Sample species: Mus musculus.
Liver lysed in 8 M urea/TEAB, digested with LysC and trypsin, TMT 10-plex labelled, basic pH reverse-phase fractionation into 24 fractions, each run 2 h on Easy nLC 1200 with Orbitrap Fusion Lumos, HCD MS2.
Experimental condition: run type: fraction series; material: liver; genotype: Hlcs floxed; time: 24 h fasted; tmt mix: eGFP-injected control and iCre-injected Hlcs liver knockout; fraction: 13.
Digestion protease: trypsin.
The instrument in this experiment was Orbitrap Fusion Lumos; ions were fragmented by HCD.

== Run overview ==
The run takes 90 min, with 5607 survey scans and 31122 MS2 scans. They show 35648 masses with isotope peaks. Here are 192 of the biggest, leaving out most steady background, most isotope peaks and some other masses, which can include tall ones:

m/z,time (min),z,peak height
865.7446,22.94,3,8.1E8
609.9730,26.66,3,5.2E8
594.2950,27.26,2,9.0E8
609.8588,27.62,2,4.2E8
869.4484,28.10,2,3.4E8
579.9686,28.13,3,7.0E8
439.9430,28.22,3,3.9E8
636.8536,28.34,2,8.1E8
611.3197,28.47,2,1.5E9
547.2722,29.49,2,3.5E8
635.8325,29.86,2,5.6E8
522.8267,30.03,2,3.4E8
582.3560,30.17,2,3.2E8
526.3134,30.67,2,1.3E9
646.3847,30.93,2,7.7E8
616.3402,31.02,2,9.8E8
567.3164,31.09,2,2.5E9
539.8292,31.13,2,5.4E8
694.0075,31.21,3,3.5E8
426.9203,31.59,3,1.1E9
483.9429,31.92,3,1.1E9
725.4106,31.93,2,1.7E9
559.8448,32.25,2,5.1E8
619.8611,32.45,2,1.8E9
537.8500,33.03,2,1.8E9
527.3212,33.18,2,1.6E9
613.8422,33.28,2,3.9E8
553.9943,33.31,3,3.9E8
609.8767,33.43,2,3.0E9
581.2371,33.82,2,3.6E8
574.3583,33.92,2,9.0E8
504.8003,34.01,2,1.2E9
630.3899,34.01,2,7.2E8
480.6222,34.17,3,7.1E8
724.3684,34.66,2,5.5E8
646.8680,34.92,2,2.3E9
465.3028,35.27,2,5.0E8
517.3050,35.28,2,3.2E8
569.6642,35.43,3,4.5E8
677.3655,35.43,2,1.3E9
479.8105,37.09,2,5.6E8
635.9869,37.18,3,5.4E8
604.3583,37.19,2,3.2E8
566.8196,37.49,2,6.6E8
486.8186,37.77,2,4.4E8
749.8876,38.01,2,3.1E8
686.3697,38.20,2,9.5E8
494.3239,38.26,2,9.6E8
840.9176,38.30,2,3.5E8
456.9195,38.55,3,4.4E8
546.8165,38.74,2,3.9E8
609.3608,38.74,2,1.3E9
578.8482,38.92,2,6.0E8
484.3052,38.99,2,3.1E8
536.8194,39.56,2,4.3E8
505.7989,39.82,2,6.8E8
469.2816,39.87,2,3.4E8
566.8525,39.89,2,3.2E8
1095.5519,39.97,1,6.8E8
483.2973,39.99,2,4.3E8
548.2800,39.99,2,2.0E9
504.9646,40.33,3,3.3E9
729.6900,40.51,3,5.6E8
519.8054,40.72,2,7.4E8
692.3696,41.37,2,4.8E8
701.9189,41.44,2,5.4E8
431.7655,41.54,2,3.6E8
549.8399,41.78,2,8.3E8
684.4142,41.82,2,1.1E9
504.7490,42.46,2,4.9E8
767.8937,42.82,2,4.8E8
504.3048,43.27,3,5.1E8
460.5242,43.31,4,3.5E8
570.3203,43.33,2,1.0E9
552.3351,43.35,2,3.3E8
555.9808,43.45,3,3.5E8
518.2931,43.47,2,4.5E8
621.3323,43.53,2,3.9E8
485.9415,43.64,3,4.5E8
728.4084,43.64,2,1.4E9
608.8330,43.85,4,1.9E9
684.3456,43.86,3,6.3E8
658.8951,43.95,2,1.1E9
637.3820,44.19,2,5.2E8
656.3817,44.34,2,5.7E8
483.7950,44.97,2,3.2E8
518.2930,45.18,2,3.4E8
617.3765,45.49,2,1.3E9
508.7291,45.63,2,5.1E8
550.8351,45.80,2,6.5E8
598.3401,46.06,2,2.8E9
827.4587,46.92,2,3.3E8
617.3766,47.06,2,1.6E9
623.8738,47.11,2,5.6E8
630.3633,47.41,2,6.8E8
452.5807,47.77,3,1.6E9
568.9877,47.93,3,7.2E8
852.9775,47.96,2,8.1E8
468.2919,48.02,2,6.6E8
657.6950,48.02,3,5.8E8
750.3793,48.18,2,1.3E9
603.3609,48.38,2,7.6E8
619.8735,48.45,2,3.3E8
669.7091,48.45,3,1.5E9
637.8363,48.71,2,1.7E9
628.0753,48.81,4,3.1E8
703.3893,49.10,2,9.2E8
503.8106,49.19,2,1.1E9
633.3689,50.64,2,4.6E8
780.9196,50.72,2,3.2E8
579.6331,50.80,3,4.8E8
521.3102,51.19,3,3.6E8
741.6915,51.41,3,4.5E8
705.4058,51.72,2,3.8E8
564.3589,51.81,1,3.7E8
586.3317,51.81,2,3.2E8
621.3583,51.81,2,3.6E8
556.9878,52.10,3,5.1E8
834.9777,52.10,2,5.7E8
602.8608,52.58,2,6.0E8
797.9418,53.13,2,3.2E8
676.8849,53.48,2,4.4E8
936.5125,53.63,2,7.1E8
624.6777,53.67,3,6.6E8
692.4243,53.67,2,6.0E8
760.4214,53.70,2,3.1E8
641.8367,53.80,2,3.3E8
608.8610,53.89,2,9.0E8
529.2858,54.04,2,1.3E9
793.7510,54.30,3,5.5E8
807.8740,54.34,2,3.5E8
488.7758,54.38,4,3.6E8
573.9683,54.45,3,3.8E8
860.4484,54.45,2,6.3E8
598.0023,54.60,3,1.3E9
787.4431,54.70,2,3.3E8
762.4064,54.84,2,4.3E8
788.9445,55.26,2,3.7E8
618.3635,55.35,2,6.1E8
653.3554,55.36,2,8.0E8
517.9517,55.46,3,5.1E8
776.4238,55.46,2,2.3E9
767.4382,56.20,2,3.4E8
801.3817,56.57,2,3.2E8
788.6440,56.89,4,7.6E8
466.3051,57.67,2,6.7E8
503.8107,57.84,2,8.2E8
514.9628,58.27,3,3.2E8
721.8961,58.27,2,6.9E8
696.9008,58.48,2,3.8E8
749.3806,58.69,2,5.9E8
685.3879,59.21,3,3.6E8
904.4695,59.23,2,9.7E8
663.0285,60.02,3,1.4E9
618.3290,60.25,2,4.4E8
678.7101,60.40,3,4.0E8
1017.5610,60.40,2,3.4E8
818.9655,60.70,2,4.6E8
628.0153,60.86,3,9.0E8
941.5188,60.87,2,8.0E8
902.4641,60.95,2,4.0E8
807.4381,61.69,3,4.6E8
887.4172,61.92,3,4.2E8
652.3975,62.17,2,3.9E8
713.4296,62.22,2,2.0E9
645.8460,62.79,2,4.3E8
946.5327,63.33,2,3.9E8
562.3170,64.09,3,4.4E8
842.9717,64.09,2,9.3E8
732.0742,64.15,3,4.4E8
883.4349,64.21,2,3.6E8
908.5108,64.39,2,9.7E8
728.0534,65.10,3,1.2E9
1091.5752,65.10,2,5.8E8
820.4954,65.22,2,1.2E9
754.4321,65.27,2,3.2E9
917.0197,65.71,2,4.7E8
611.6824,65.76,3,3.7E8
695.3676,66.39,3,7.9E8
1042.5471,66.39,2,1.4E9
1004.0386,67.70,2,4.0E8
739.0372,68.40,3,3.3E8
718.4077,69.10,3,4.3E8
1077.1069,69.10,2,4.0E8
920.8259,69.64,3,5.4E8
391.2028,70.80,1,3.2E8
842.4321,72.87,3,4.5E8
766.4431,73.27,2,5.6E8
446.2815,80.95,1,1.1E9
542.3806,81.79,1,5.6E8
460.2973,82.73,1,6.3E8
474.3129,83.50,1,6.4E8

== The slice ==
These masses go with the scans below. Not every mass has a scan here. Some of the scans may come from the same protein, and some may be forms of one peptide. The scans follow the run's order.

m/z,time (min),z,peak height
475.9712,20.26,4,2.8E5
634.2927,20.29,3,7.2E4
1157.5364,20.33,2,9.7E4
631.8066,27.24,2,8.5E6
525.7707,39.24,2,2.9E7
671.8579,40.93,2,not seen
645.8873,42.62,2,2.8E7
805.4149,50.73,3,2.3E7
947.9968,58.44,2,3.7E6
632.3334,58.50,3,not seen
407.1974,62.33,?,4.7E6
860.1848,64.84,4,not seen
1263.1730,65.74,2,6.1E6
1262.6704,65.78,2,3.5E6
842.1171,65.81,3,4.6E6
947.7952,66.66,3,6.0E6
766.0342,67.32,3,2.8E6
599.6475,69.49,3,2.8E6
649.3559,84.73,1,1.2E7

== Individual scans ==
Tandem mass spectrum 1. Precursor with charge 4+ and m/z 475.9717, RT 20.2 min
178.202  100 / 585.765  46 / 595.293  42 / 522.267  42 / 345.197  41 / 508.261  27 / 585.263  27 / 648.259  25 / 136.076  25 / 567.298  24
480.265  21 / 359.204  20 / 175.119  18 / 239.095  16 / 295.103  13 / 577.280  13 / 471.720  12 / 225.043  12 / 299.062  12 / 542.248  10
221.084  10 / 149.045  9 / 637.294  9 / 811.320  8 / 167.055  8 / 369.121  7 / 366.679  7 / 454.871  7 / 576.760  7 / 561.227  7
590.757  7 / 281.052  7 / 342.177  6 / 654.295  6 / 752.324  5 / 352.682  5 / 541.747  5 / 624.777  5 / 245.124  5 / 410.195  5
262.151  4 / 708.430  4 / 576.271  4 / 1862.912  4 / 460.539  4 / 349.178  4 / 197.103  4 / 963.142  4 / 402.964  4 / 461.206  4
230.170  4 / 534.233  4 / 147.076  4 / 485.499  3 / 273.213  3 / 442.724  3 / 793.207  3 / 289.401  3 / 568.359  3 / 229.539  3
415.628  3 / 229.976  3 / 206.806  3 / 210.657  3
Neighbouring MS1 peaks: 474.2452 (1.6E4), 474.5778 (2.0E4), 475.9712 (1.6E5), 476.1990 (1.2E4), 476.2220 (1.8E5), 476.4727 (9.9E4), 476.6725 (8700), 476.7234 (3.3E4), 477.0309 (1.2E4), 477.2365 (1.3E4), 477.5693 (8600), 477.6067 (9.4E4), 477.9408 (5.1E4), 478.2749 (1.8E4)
Peaks accounted for: 136.076: imm(Y) | 175.119: y1 | 230.170: tag ion | 245.124: y2-17 | 262.151: y2 | 342.177: y3-17 | 345.197: b1 | 359.204: y3 | 366.679: b4(2+) | 410.195: b5(2+) | 460.539: b10(3+) | 480.265: a2 | 508.261: b2 | 522.267: y4 | 541.747: y9(2+) | 567.298: a3 | 577.280: b3-18 | 585.263: y10(2+) | 595.293: b3 | 637.294: y5 | 752.324: y6
Putative IDs:
1. [TMT6plex]-DYSHSSSRDDYPSR (0.99)
Source protein: RNA binding motif protein, X-linked-like-1 (Rbmxl1, Q91VM5)

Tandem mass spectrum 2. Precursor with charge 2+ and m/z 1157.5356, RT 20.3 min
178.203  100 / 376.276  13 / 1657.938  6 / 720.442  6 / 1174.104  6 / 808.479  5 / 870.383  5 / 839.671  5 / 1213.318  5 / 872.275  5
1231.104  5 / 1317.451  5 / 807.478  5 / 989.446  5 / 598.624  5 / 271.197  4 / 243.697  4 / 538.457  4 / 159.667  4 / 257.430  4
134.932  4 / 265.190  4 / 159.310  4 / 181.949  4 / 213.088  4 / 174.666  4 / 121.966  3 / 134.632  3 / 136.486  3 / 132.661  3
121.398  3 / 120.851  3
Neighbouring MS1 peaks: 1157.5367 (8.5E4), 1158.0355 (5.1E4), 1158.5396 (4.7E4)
Peaks accounted for: nothing assigned
Putative IDs: not identified

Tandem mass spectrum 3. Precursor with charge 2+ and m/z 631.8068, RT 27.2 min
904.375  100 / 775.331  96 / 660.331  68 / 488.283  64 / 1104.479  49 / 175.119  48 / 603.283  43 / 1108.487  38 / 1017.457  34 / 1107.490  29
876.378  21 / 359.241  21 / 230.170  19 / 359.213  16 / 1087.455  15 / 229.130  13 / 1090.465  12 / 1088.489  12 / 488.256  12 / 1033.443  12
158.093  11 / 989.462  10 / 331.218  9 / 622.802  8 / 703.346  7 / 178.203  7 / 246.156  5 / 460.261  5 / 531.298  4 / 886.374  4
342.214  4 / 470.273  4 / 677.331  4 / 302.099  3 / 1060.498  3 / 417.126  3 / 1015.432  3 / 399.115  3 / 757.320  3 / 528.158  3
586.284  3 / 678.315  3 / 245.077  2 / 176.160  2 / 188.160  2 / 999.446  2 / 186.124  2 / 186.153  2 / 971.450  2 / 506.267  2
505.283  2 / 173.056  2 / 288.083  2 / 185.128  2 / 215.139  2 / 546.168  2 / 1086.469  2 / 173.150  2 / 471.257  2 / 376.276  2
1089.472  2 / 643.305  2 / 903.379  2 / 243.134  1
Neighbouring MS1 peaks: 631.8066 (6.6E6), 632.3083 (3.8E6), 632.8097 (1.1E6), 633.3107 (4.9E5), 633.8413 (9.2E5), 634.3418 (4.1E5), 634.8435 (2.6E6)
Peaks accounted for: 158.093: y1-17 | 173.056: int(DG) | 175.119: y1 | 185.128: int(LA) | 215.139: int(EL-28) | 229.130: y2-17 | 230.170: tag ion | 243.134: int(EL) | 245.077: int(ED) | 246.156: y2 | 288.083: int(DGD) | 302.099: int(EDG) | 331.218: a1 | 342.214: y3-17 | 359.213: b1 | 359.241: y3 | 417.126: int(EDGD) | 460.261: a2 | 470.273: y4-18 | 471.257: y4-17 | 488.256: b2 | 488.283: y4 | 586.284: y5-17 | 603.283: b3 | 622.802: p-18(2+) | 643.305: y6-17 | 660.331: y6 | 757.320: b5-18 | 775.331: b5 | 876.378: a6 | 904.375: b6 | 989.462: a7 | 999.446: b7-18 | 1017.457: b7 | 1060.498: a8 | 1088.489: b8
Putative IDs:
1. [TMT6plex]-EEDGDELAR (0.99)
Source protein: Oxygen-dependent coproporphyrinogen-III oxidase, mitochondrial (Cpox, P36552)

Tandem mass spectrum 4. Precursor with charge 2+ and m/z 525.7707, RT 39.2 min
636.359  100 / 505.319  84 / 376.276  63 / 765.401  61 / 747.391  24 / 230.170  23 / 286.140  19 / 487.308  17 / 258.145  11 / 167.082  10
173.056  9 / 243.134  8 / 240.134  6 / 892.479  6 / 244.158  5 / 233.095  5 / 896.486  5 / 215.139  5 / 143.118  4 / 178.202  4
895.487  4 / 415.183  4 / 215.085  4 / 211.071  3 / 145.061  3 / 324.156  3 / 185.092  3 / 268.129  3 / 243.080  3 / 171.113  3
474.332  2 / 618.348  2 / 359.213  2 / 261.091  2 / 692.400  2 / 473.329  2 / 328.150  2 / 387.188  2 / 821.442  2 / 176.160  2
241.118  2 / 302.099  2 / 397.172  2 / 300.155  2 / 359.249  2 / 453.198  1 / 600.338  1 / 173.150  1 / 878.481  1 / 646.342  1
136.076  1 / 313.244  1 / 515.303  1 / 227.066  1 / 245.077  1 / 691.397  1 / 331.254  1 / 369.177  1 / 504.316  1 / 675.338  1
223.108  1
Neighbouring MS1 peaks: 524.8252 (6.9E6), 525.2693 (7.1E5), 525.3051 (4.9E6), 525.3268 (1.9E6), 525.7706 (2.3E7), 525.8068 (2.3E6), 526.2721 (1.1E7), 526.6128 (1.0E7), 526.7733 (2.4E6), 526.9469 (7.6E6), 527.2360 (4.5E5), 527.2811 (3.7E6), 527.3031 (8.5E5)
Peaks accounted for: 143.118: int(GL-28) | 145.061: a2 | 171.113: int(GL) | 173.056: b2 | 215.139: int(LE-28) | 230.170: tag ion | 233.095: int(EM-28) | 243.080: int(EM-18) | 243.134: int(LE) | 258.145: a3 | 261.091: int(EM) | 268.129: b3-18 | 286.140: b3 | 300.155: int(GLE) | 359.249: y1-17 | 376.276: y1 | 387.188: a4 | 397.172: b4-18 | 415.183: b4 | 487.308: y2-18 | 505.319: y2 | 618.348: y3-18 | 636.359: y3 | 747.391: y4-18 | 765.401: y4 | 878.481: y5
Putative IDs:
1. DGLEMEK[TMT6plex] (0.98)
Source protein: Translationally-controlled tumor protein (Tpt1, P63028)

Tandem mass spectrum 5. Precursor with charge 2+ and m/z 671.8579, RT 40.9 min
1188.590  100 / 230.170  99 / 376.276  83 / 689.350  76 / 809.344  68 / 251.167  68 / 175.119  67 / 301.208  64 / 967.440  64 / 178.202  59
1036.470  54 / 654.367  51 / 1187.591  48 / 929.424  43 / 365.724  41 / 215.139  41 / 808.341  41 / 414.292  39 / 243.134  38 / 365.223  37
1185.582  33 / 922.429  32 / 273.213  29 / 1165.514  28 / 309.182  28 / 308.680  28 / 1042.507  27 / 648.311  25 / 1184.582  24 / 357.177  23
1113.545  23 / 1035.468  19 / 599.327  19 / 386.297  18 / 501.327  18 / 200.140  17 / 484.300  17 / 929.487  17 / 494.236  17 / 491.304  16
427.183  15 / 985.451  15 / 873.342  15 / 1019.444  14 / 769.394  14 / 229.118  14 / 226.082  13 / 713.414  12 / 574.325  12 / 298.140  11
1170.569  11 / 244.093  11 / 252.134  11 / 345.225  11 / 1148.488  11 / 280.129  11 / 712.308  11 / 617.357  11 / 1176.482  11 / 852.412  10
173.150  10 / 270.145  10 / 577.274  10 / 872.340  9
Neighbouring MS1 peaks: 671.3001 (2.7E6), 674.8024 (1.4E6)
Peaks accounted for: 230.170: tag ion | 273.213: a1 | 301.208: b1 | 376.276: y1 | 386.297: a2 | 414.292: b2 | 491.304: y2 | 574.325: b3 | 654.367: y3 | 689.350: b4 | 769.394: y4 | 852.412: b5 | 929.424: y5 | 967.440: b6 | 1042.507: y6
Putative IDs:
1. [TMT6plex]-AIC[Carbamidomethyl]DYDK[TMT6plex] (0.99)
Source protein: Dipeptidyl peptidase 4 (Dpp4, P28843)

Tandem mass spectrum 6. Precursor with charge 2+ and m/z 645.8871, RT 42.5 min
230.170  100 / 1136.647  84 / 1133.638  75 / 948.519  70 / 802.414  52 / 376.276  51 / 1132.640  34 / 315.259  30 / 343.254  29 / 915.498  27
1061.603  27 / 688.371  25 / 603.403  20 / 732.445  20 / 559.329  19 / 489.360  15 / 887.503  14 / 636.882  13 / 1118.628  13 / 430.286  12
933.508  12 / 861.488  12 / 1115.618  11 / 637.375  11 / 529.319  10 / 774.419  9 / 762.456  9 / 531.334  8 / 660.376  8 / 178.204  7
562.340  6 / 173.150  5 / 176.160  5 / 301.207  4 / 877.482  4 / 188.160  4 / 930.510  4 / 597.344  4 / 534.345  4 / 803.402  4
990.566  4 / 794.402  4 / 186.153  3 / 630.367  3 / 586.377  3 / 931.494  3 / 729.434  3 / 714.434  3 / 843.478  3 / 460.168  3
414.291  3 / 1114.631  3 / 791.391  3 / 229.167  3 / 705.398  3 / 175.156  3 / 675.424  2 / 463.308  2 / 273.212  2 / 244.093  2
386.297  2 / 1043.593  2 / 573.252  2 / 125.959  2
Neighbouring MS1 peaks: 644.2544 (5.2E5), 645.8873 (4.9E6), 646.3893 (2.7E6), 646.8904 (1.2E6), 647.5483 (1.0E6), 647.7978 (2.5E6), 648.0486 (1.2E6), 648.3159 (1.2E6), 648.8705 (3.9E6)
Peaks accounted for: 230.170: tag ion | 244.093: int(EN) | 315.259: a1 | 343.254: b1 | 376.276: y1 | 430.286: b2 | 460.168: int(SEEN) | 489.360: y2 | 531.334: a3 | 559.329: b3 | 586.377: y3-17 | 603.403: y3 | 636.882: p-18(2+) | 637.375: p-17(2+) | 660.376: a4 | 688.371: b4 | 714.434: y4-18 | 732.445: y4 | 774.419: a5 | 802.414: b5 | 843.478: y5-18 | 861.488: y5 | 887.503: a6 | 915.498: b6 | 930.510: y6-18 | 931.494: y6-17 | 948.519: y6
Putative IDs:
1. [TMT6plex]-ISEENIK[TMT6plex] (0.90)
Source protein: AP-2 complex subunit mu (Ap2m1, P84091)
Probable second peptide in the scan: [TMT6plex]-ALDTVGEK[TMT6plex] (2+, m/z 645.89): 414.291: b2 | 529.319: b3 | 562.340: y3 | 630.367: b4 | 729.434: b5 | 762.456: y5 | 877.482: y6 | 990.566: y7

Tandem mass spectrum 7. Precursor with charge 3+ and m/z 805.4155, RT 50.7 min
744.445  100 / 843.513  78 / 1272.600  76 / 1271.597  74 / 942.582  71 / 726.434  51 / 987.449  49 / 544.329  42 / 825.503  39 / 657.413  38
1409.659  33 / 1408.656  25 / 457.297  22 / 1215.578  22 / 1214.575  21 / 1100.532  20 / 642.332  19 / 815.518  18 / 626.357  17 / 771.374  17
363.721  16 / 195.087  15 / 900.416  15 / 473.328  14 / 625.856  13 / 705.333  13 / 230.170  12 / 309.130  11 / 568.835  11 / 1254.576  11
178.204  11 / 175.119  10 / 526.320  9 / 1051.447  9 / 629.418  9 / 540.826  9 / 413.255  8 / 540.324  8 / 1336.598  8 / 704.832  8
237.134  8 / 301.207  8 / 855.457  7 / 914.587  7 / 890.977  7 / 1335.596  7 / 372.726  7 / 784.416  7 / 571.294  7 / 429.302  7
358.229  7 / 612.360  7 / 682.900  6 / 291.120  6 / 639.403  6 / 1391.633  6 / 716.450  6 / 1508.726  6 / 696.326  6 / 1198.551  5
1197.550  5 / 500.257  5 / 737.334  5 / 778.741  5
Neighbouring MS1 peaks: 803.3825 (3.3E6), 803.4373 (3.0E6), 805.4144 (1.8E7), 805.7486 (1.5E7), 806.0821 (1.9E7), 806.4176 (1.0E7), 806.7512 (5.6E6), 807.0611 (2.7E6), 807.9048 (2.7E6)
Peaks accounted for: 175.119: y1 | 195.087: int(HG) | 230.170: tag ion | 237.134: int(VH) | 301.207: b1 | 309.130: int(HGN) | 358.229: b2 | 429.302: a3 | 457.297: b3 | 500.257: y4-64 | 526.320: b4-18 | 540.324: b9(2+) | 540.826: b9(2+) isotope | 544.329: b4 | 568.835: b10(2+) | 571.294: y5-64 | 625.856: b11(2+) | 626.357: b11(2+) isotope | 629.418: a5 | 639.403: b5-18 | 642.332: y6-64 | 657.413: b5 | 716.450: a6 | 726.434: b6-18 | 744.445: b6 | 771.374: y7-64 | 815.518: a7 | 825.503: b7-18 | 843.513: b7 | 900.416: y8-64 | 914.587: a8 | 942.582: b8 | 987.449: y9-64 | 1051.447: y9 | 1100.532: y10-64 | 1214.575: y11-64 | 1215.578: y11-64 isotope | 1271.597: y12-64 | 1272.600: y12-64 isotope | 1335.596: y12 | 1336.598: y12 isotope | 1408.656: y13-64 | 1409.659: y13-64 isotope
Putative IDs:
1. [TMT6plex]-AGVSISVVHGNLSEEAANQM[Oxidation]R (0.99)
Source protein: Oxygen-dependent coproporphyrinogen-III oxidase, mitochondrial (Cpox, P36552)

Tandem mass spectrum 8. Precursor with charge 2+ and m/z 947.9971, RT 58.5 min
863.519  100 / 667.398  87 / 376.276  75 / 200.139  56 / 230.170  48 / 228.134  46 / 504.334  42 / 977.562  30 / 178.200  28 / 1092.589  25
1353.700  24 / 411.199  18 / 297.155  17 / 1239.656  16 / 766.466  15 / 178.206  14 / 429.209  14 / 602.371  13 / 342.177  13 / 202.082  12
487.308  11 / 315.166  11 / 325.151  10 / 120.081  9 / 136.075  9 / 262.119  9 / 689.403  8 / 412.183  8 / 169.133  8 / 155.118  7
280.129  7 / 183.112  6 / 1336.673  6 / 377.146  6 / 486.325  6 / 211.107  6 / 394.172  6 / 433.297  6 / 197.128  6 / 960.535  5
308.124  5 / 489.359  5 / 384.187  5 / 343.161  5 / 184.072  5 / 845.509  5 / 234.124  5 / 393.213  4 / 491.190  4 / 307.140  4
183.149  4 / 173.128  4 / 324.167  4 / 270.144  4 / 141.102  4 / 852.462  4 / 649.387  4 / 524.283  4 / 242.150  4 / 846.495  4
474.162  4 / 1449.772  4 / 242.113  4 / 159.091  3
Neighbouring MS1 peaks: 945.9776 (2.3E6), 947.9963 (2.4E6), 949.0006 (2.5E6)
Peaks accounted for: 120.081: imm(F) | 136.075: imm(Y) | 169.133: int(PV-28) | 184.072: int(NS-18) | 197.128: int(PV) | 200.139: a2 | 202.082: int(NS) | 211.107: b2-17 | 228.134: b2 | 230.170: tag ion | 234.124: int(NF-28) | 262.119: int(NF) | 297.155: int(INS-18) | 315.166: int(INS) | 324.167: b3-18 | 325.151: b3-17 | 342.177: b3 | 376.276: y1 | 377.146: int(NFD) | 411.199: b4-18 | 412.183: b4-17 | 429.209: b4 | 486.325: y2-18 | 487.308: y2-17 | 491.190: int(NFDN) | 504.334: y2 | 524.283: b5-18 | 649.387: y3-18 | 667.398: y3 | 766.466: y4 | 846.495: y5-17 | 863.519: y5 | 960.535: y6-17 | 977.562: y6 | 1092.589: y7 | 1239.656: y8 | 1336.673: y9-17 | 1353.700: y9
Putative IDs:
1. NINSINFDNPVYQK[TMT6plex] (0.99)
Source protein: Low-density lipoprotein receptor (Ldlr, P35951)

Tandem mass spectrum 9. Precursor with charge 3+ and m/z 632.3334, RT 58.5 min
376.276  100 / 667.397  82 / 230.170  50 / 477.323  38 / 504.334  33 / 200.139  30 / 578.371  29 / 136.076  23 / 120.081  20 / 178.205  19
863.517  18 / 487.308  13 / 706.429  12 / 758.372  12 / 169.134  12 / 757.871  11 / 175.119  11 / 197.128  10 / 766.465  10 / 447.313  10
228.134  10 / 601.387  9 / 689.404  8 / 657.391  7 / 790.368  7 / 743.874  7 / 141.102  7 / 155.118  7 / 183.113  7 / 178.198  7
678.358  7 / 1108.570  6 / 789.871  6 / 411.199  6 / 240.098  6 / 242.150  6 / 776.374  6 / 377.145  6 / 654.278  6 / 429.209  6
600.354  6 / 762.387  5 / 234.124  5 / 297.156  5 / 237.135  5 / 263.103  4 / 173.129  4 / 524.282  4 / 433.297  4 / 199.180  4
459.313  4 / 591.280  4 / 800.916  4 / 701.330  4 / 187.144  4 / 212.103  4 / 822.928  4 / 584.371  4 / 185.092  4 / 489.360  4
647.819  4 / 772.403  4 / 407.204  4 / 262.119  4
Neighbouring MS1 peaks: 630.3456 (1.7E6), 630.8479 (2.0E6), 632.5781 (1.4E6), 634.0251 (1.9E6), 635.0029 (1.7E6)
The same neutral mass as scan 8, at another charge and at about the same time. Recurring here: that scan's b2, b4, y1, y2, y3, y4 and y5.
Peaks accounted for: 120.081: imm(F) | 136.076: imm(Y) | 169.134: int(PV-28) | 197.128: int(PV) | 200.139: a2 | 212.103: int(NP) | 228.134: b2 | 230.170: tag ion | 234.124: int(NF-28) | 262.119: int(NF) | 263.103: int(FD) | 376.276: y1 | 377.145: int(NFD) | 411.199: b4-18 | 429.209: b4 | 487.308: y2-17 | 504.334: y2 | 524.282: b5-18 | 667.397: y3 | 766.465: y4 | 863.517: y5
Putative IDs:
1. NINSINFDNPVYQK[TMT6plex] (0.99)
Source protein: Low-density lipoprotein receptor (Ldlr, P35951)

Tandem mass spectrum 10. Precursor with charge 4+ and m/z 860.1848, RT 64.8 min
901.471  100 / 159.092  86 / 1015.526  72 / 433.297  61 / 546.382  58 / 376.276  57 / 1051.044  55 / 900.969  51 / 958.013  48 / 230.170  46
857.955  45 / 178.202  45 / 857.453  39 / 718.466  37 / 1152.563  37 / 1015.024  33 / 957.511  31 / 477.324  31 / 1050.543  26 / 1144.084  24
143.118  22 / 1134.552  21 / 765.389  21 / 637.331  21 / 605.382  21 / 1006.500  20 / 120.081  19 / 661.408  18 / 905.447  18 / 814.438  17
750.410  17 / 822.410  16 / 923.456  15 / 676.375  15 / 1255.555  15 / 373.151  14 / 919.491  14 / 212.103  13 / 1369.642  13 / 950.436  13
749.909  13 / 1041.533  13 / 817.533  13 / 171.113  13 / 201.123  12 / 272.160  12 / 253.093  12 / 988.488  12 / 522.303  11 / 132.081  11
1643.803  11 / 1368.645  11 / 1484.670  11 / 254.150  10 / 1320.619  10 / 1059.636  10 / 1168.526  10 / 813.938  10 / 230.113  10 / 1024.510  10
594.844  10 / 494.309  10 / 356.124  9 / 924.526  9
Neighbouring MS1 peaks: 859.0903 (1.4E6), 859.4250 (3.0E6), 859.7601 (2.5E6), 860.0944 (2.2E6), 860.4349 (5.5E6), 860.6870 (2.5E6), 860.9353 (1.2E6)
Peaks accounted for: 120.081: imm(F) | 143.118: a2 | 159.092: imm(W) | 171.113: b2 | 201.123: int(VT) | 212.103: int(TQ-18) | 230.113: int(TQ) | 230.170: tag ion | 253.093: int(HD) | 254.150: b3-18 | 272.160: b3 | 373.151: int(WAD) | 376.276: y1 | 433.297: y2 | 494.309: a5 | 522.303: b5 | 546.382: y3 | 594.844: y8(2+) | 637.331: b6 | 661.408: y4 | 676.375: y9(2+) | 749.909: y10(2+) | 750.410: y10(2+) isotope | 765.389: b7 | 813.938: y11(2+) | 814.438: y11(2+) isotope | 822.410: b8 | 857.453: y12(2+) | 857.955: y12(2+) isotope | 900.969: y13(2+) | 901.471: y13(2+) isotope | 905.447: b9-18 | 919.491: y6 | 923.456: b9 | 957.511: y14(2+) | 958.013: y14(2+) isotope | 1006.500: b10-18 | 1015.024: y15(2+) | 1015.526: y15(2+) isotope | 1024.510: b10 | 1041.533: y16-18(2+) | 1050.543: y16(2+) | 1051.044: y16(2+) isotope | 1134.552: b11-18 | 1152.563: b11
Putative IDs:
1. AVTLHDQGTTQWADLSSQFYLREEDIGK[TMT6plex] (0.99)
Source protein: Ubiquitin-like modifier-activating enzyme 1 (Uba1, Q02053)

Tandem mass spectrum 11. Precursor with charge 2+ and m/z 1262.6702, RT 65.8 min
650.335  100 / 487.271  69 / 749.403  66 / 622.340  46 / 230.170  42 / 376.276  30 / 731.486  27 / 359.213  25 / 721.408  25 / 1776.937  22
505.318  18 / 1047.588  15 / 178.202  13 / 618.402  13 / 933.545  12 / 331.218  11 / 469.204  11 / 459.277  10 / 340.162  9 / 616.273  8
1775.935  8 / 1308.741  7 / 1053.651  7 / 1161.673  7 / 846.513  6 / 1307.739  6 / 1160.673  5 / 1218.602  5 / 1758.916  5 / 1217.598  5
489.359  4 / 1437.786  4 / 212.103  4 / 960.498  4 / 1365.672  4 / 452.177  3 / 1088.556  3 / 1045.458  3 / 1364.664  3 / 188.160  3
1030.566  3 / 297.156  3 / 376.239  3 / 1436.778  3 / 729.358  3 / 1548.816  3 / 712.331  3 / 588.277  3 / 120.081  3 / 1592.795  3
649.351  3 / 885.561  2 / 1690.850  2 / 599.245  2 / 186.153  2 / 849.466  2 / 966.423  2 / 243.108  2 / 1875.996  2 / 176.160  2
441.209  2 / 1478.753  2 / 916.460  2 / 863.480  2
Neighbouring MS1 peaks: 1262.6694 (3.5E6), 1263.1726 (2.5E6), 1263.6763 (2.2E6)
Peaks accounted for: 120.081: imm(F) | 212.103: int(PN) | 230.170: tag ion | 243.108: int(NQ) | 331.218: a1 | 340.162: int(PNQ) | 359.213: b1 | 376.276: y1 | 459.277: a2 | 469.204: int(PNQE) | 487.271: b2 | 505.318: y2 | 616.273: int(PNQEF) | 618.402: y3 | 622.340: a3 | 650.335: b3 | 721.408: a4 | 729.358: int(PNQEFI) | 731.486: y4 | 749.403: b4 | 846.513: y5 | 933.545: y6 | 960.498: b6 | 1030.566: y7-17 | 1047.588: y7 | 1088.556: b7 | 1160.673: y8 | 1161.673: y8 isotope | 1217.598: b8 | 1218.602: b8 isotope | 1307.739: y9 | 1308.741: y9 isotope | 1364.664: b9 | 1365.672: b9 isotope | 1436.778: y10 | 1437.786: y10 isotope | 1758.916: y13-17 | 1775.935: y13
Putative IDs:
1. [TMT6plex]-EQYVPNQEFINSDLLEK[TMT6plex] (0.99)
Source protein: Arylamine N-acetyltransferase 2 (Nat2, P50295)

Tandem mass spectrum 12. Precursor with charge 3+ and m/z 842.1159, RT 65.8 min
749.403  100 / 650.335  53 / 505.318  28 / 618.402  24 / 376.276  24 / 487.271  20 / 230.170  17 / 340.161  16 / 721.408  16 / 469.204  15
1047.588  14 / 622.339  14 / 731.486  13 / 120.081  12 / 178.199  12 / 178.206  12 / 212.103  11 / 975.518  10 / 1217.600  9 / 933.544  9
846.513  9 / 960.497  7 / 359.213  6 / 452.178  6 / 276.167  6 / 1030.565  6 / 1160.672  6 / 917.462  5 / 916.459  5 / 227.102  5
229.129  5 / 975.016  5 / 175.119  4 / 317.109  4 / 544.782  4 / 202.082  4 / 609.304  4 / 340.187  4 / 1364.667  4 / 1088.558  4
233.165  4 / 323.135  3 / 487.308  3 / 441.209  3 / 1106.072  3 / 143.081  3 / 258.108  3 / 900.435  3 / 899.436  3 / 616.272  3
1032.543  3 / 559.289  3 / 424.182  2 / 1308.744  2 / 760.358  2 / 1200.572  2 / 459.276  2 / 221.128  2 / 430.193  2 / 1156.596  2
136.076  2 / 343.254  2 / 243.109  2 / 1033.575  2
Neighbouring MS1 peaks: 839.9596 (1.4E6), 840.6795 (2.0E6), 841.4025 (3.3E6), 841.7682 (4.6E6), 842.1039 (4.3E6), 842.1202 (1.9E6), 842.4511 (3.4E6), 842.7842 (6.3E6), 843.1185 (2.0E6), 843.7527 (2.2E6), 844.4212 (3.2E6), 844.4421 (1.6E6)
The same neutral mass as scan 11, at another charge and at about the same time. Recurring here: scan 11's y1, y2, y3, y4, y5, y6, y7 and y8.
Peaks accounted for: 120.081: imm(F) | 136.076: imm(Y) | 202.082: int(NS) | 212.103: int(PN) | 230.170: tag ion | 243.109: int(NQ) | 258.108: int(QE) | 317.109: int(NSD) | 340.161: int(PNQ) | 359.213: b1 | 376.276: y1 | 430.193: int(INSD) | 459.276: a2 | 469.204: int(PNQE) | 487.271: b2 | 487.308: y2-18 | 505.318: y2 | 616.272: int(PNQEF) | 618.402: y3 | 622.339: a3 | 650.335: b3 | 721.408: a4 | 731.486: y4 | 749.403: b4 | 846.513: y5 | 933.544: y6 | 960.497: b6 | 1030.565: y7-17 | 1047.588: y7 | 1088.558: b7 | 1160.672: y8 | 1200.572: b8-17 | 1217.600: b8 | 1364.667: b9
Putative IDs:
1. [TMT6plex]-EQYVPNQEFINSDLLEK[TMT6plex] (0.99)
Source protein: Arylamine N-acetyltransferase 2 (Nat2, P50295)

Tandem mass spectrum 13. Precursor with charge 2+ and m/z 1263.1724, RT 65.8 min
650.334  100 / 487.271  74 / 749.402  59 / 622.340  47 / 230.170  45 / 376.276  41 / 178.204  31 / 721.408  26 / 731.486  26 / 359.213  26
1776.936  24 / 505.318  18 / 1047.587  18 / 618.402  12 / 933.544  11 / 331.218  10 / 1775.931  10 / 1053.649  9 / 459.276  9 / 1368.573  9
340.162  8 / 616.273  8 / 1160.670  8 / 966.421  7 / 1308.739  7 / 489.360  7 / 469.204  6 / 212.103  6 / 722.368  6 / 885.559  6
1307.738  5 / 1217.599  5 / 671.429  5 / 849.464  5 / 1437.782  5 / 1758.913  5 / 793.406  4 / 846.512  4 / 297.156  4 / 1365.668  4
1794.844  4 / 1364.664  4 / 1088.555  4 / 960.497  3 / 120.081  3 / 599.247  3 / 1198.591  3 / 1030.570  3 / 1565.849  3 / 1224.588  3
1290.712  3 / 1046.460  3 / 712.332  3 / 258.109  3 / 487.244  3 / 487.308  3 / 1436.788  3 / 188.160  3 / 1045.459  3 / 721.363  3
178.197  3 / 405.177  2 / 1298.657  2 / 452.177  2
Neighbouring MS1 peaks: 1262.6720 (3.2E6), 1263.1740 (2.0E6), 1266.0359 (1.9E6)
Peaks accounted for: 120.081: imm(F) | 212.103: int(PN) | 230.170: tag ion | 258.109: int(QE) | 331.218: a1 | 340.162: int(PNQ) | 359.213: b1 | 376.276: y1 | 405.177: int(QEF) | 459.276: a2 | 469.204: int(PNQE) | 487.271: b2 | 487.308: y2-18 | 505.318: y2 | 616.273: int(PNQEF) | 618.402: y3 | 622.340: a3 | 650.334: b3 | 721.408: a4 | 731.486: y4 | 749.402: b4 | 846.512: y5 | 933.544: y6 | 960.497: b6 | 1030.570: y7-17 | 1047.587: y7 | 1088.555: b7 | 1160.670: y8 | 1217.599: b8 | 1290.712: y9-17 | 1307.738: y9 | 1308.739: y9 isotope | 1364.664: b9 | 1365.668: b9 isotope | 1436.788: y10 | 1437.782: y10 isotope | 1758.913: y13-17 | 1775.931: y13 | 1776.936: y13 isotope
Putative IDs:
1. [TMT6plex]-EQYVPNQEFINSDLLEK[TMT6plex] isolated at M+1 (0.99)
Source protein: Arylamine N-acetyltransferase 2 (Nat2, P50295)

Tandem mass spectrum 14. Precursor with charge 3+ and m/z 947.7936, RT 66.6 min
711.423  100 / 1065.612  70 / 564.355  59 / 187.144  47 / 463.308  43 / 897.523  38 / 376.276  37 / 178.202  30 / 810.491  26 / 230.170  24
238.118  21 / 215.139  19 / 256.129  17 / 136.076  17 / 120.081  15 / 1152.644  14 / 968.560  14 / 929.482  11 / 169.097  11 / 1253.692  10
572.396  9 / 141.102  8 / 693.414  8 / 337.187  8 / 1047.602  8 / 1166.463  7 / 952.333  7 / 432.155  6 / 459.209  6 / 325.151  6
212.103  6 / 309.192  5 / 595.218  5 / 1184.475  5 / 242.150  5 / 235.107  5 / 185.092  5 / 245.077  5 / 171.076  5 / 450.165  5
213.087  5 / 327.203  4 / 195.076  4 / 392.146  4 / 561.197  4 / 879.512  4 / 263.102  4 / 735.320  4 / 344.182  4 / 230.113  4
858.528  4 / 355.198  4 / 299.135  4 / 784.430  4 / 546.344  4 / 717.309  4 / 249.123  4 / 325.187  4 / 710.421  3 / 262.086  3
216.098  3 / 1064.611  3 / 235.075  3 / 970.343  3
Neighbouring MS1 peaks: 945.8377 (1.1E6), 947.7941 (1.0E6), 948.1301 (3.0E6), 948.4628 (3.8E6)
Peaks accounted for: 120.081: imm(F) | 136.076: imm(Y) | 141.102: int(PA-28) | 169.097: int(PA) | 185.092: int(SP) | 187.144: a2 | 212.103: int(QT-18) | 215.139: b2 | 216.098: int(NT) | 230.113: int(QT) | 230.170: tag ion | 235.075: int(SM[Oxidation]) | 235.107: int(DF-28) | 238.118: int(SPA-18) | 242.150: int(LQ) | 245.077: int(ED) | 249.123: int(FT) | 256.129: int(SPA) | 262.086: int(M[Oxidation]N) | 263.102: int(DF) | 344.182: b3 | 355.198: int(PASV) | 376.276: y1 | 392.146: int(EDF) | 450.165: int(SM[Oxidation]NT) | 459.209: b4 | 463.308: y2 | 546.344: y3-18 | 564.355: y3 | 693.414: y4-18 | 711.423: y4 | 717.309: b6-18 | 735.320: b6 | 810.491: y5 | 879.512: y6-18 | 897.523: y6 | 968.560: y7 | 1047.602: y8-18 | 1065.612: y8 | 1152.644: y9 | 1166.463: b10-18 | 1184.475: b10 | 1253.692: y10
Putative IDs:
1. TIEDFESM[Oxidation]NTYLQTSPASVFTSK[TMT6plex] (0.99)
Source protein: Arylamine N-acetyltransferase 2 (Nat2, P50295)

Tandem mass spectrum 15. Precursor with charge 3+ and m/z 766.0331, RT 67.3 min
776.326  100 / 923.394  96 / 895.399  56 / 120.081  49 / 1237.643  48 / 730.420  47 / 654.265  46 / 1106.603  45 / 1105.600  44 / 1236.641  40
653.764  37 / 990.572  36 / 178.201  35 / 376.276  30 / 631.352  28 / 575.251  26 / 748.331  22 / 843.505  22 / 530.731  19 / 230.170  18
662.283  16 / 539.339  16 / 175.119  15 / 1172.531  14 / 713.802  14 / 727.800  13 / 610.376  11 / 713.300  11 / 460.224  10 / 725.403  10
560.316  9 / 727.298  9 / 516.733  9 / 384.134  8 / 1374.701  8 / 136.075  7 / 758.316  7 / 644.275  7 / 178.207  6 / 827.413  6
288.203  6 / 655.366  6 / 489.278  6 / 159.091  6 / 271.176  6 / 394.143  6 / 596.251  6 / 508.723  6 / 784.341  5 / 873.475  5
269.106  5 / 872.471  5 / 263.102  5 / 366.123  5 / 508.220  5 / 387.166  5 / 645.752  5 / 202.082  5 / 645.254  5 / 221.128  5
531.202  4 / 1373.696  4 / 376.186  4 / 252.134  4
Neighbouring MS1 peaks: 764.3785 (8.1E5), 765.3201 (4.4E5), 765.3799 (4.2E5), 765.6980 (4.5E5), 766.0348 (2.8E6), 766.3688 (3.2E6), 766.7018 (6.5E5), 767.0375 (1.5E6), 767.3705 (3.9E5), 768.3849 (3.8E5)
Peaks accounted for: 120.081: imm(F) | 175.119: y1 | 202.082: int(SN) | 230.170: tag ion | 263.102: int(DF) | 269.106: int(HM) | 271.176: y2-17 | 288.203: y2 | 376.186: int(DFI) | 384.134: int(HMD) | 394.143: int(MDF) | 460.224: b2 | 489.278: y4 | 530.731: b7(2+) | 531.202: int(FHMD) | 560.316: y5 | 575.251: b3 | 596.251: b8(2+) | 631.352: y6 | 644.275: b4-18 | 645.254: b9-17(2+) | 645.752: b9-17(2+) isotope | 653.764: b9(2+) | 654.265: b9(2+) isotope | 662.283: b4 | 727.298: b10(2+) | 727.800: b10(2+) isotope | 730.420: y7 | 748.331: a5 | 758.316: b5-18 | 776.326: b5 | 843.505: y8 | 895.399: b14-18(2+) | 923.394: b6 | 990.572: y9 | 1105.600: y10 | 1106.603: y10 isotope | 1236.641: y11 | 1237.643: y11 isotope | 1373.696: y12
Putative IDs:
1. [TMT6plex]-DDDSNFHMDFIVAASNLR (0.99)
Source protein: Ubiquitin-like modifier-activating enzyme 1 (Uba1, Q02053) (or a close relative)

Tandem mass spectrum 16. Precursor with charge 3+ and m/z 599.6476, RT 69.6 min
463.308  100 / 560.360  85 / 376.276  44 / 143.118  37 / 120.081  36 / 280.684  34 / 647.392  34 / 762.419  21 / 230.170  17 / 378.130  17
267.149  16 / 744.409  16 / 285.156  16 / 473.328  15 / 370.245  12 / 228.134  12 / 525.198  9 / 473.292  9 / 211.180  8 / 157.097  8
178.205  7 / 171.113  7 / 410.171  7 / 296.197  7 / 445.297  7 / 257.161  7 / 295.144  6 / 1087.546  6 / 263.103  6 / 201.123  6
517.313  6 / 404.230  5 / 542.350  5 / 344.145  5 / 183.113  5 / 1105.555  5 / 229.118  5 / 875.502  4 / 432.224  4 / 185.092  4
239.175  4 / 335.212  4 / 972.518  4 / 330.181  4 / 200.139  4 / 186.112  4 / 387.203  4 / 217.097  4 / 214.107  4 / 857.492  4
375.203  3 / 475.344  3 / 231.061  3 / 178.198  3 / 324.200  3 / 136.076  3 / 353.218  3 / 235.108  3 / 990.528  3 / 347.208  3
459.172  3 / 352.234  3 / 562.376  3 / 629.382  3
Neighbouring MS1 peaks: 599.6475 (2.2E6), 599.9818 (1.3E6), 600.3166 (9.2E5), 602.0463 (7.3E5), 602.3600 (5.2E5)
Peaks accounted for: 120.081: imm(F) | 143.118: a2 | 157.097: int(SP-28) | 171.113: b2 | 185.092: int(SP) | 200.139: a3 | 201.123: int(DL-28) | 228.134: b3 | 229.118: int(DL) | 230.170: tag ion | 231.061: int(DD) | 235.108: int(FD-28) | 257.161: a4 | 263.103: int(FD) | 267.149: int(FF-28) | 280.684: y3(2+) | 285.156: b4 | 295.144: int(FF) | 324.200: y4(2+) | 344.145: int(DDL) | 375.203: int(GGIF) | 376.276: y1 | 378.130: int(FDD) | 410.171: int(FFD) | 445.297: y2-18 | 459.172: int(DDLD) | 463.308: y2 | 525.198: int(FFDD) | 542.350: y3-18 | 560.360: y3 | 629.382: y4-18 | 647.392: y4 | 744.409: y5-18 | 762.419: y5 | 857.492: y6-18 | 875.502: y6 | 972.518: y7-18 | 990.528: y7 | 1087.546: y8-18 | 1105.555: y8
Putative IDs:
1. GIGGIFFDDLDSPSK[TMT6plex] (0.99)
Source protein: Oxygen-dependent coproporphyrinogen-III oxidase, mitochondrial (Cpox, P36552)

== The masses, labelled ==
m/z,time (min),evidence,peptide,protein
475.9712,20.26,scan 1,[TMT6plex]-DYSHSSSRDDYPSR,Rbmxl1
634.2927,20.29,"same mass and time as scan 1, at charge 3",[TMT6plex]-DYSHSSSRDDYPSR,Rbmxl1
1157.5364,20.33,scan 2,unassigned,-
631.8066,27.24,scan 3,[TMT6plex]-EEDGDELAR,Cpox
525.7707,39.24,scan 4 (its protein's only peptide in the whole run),DGLEMEK[TMT6plex],Tpt1 (rests on one peptide)
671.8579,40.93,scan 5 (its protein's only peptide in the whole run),[TMT6plex]-AIC[Carbamidomethyl]DYDK[TMT6plex],Dpp4 (rests on one peptide)
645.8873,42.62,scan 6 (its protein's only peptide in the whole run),[TMT6plex]-ISEENIK[TMT6plex],Ap2m1 (rests on one peptide)
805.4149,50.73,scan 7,[TMT6plex]-AGVSISVVHGNLSEEAANQM[Oxidation]R,Cpox
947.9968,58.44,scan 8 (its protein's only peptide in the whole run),NINSINFDNPVYQK[TMT6plex],Ldlr (rests on one peptide)
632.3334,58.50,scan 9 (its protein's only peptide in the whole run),NINSINFDNPVYQK[TMT6plex],Ldlr (rests on one peptide)
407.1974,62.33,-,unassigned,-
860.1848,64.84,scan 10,AVTLHDQGTTQWADLSSQFYLREEDIGK[TMT6plex],Uba1
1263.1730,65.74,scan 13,[TMT6plex]-EQYVPNQEFINSDLLEK[TMT6plex] isolated at M+1,Nat2
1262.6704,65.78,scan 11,[TMT6plex]-EQYVPNQEFINSDLLEK[TMT6plex],Nat2
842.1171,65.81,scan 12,[TMT6plex]-EQYVPNQEFINSDLLEK[TMT6plex],Nat2
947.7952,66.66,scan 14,TIEDFESM[Oxidation]NTYLQTSPASVFTSK[TMT6plex],Nat2
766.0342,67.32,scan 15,[TMT6plex]-DDDSNFHMDFIVAASNLR,Uba1 (or a close relative)
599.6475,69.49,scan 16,GIGGIFFDDLDSPSK[TMT6plex],Cpox
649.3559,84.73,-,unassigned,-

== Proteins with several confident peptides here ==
- Scans 3, 7 and 16: 3 peptides of Oxygen-dependent coproporphyrinogen-III oxidase, mitochondrial (Cpox, P36552). These scans cover residues 106-114, 192-212 and 322-336 of its 443 residues.
- Scans 10 and 15: 2 peptides of Ubiquitin-like modifier-activating enzyme 1 (Uba1, Q02053). These scans cover residues 98-125 and 852-869 of its 1058 residues. 1 of the peptides could also come from a close relative.
- Scans 11, 12, 13 and 14: 2 peptides of Arylamine N-acetyltransferase 2 (Nat2, P50295). These scans cover residues 167-183 and 198-220 of its 290 residues.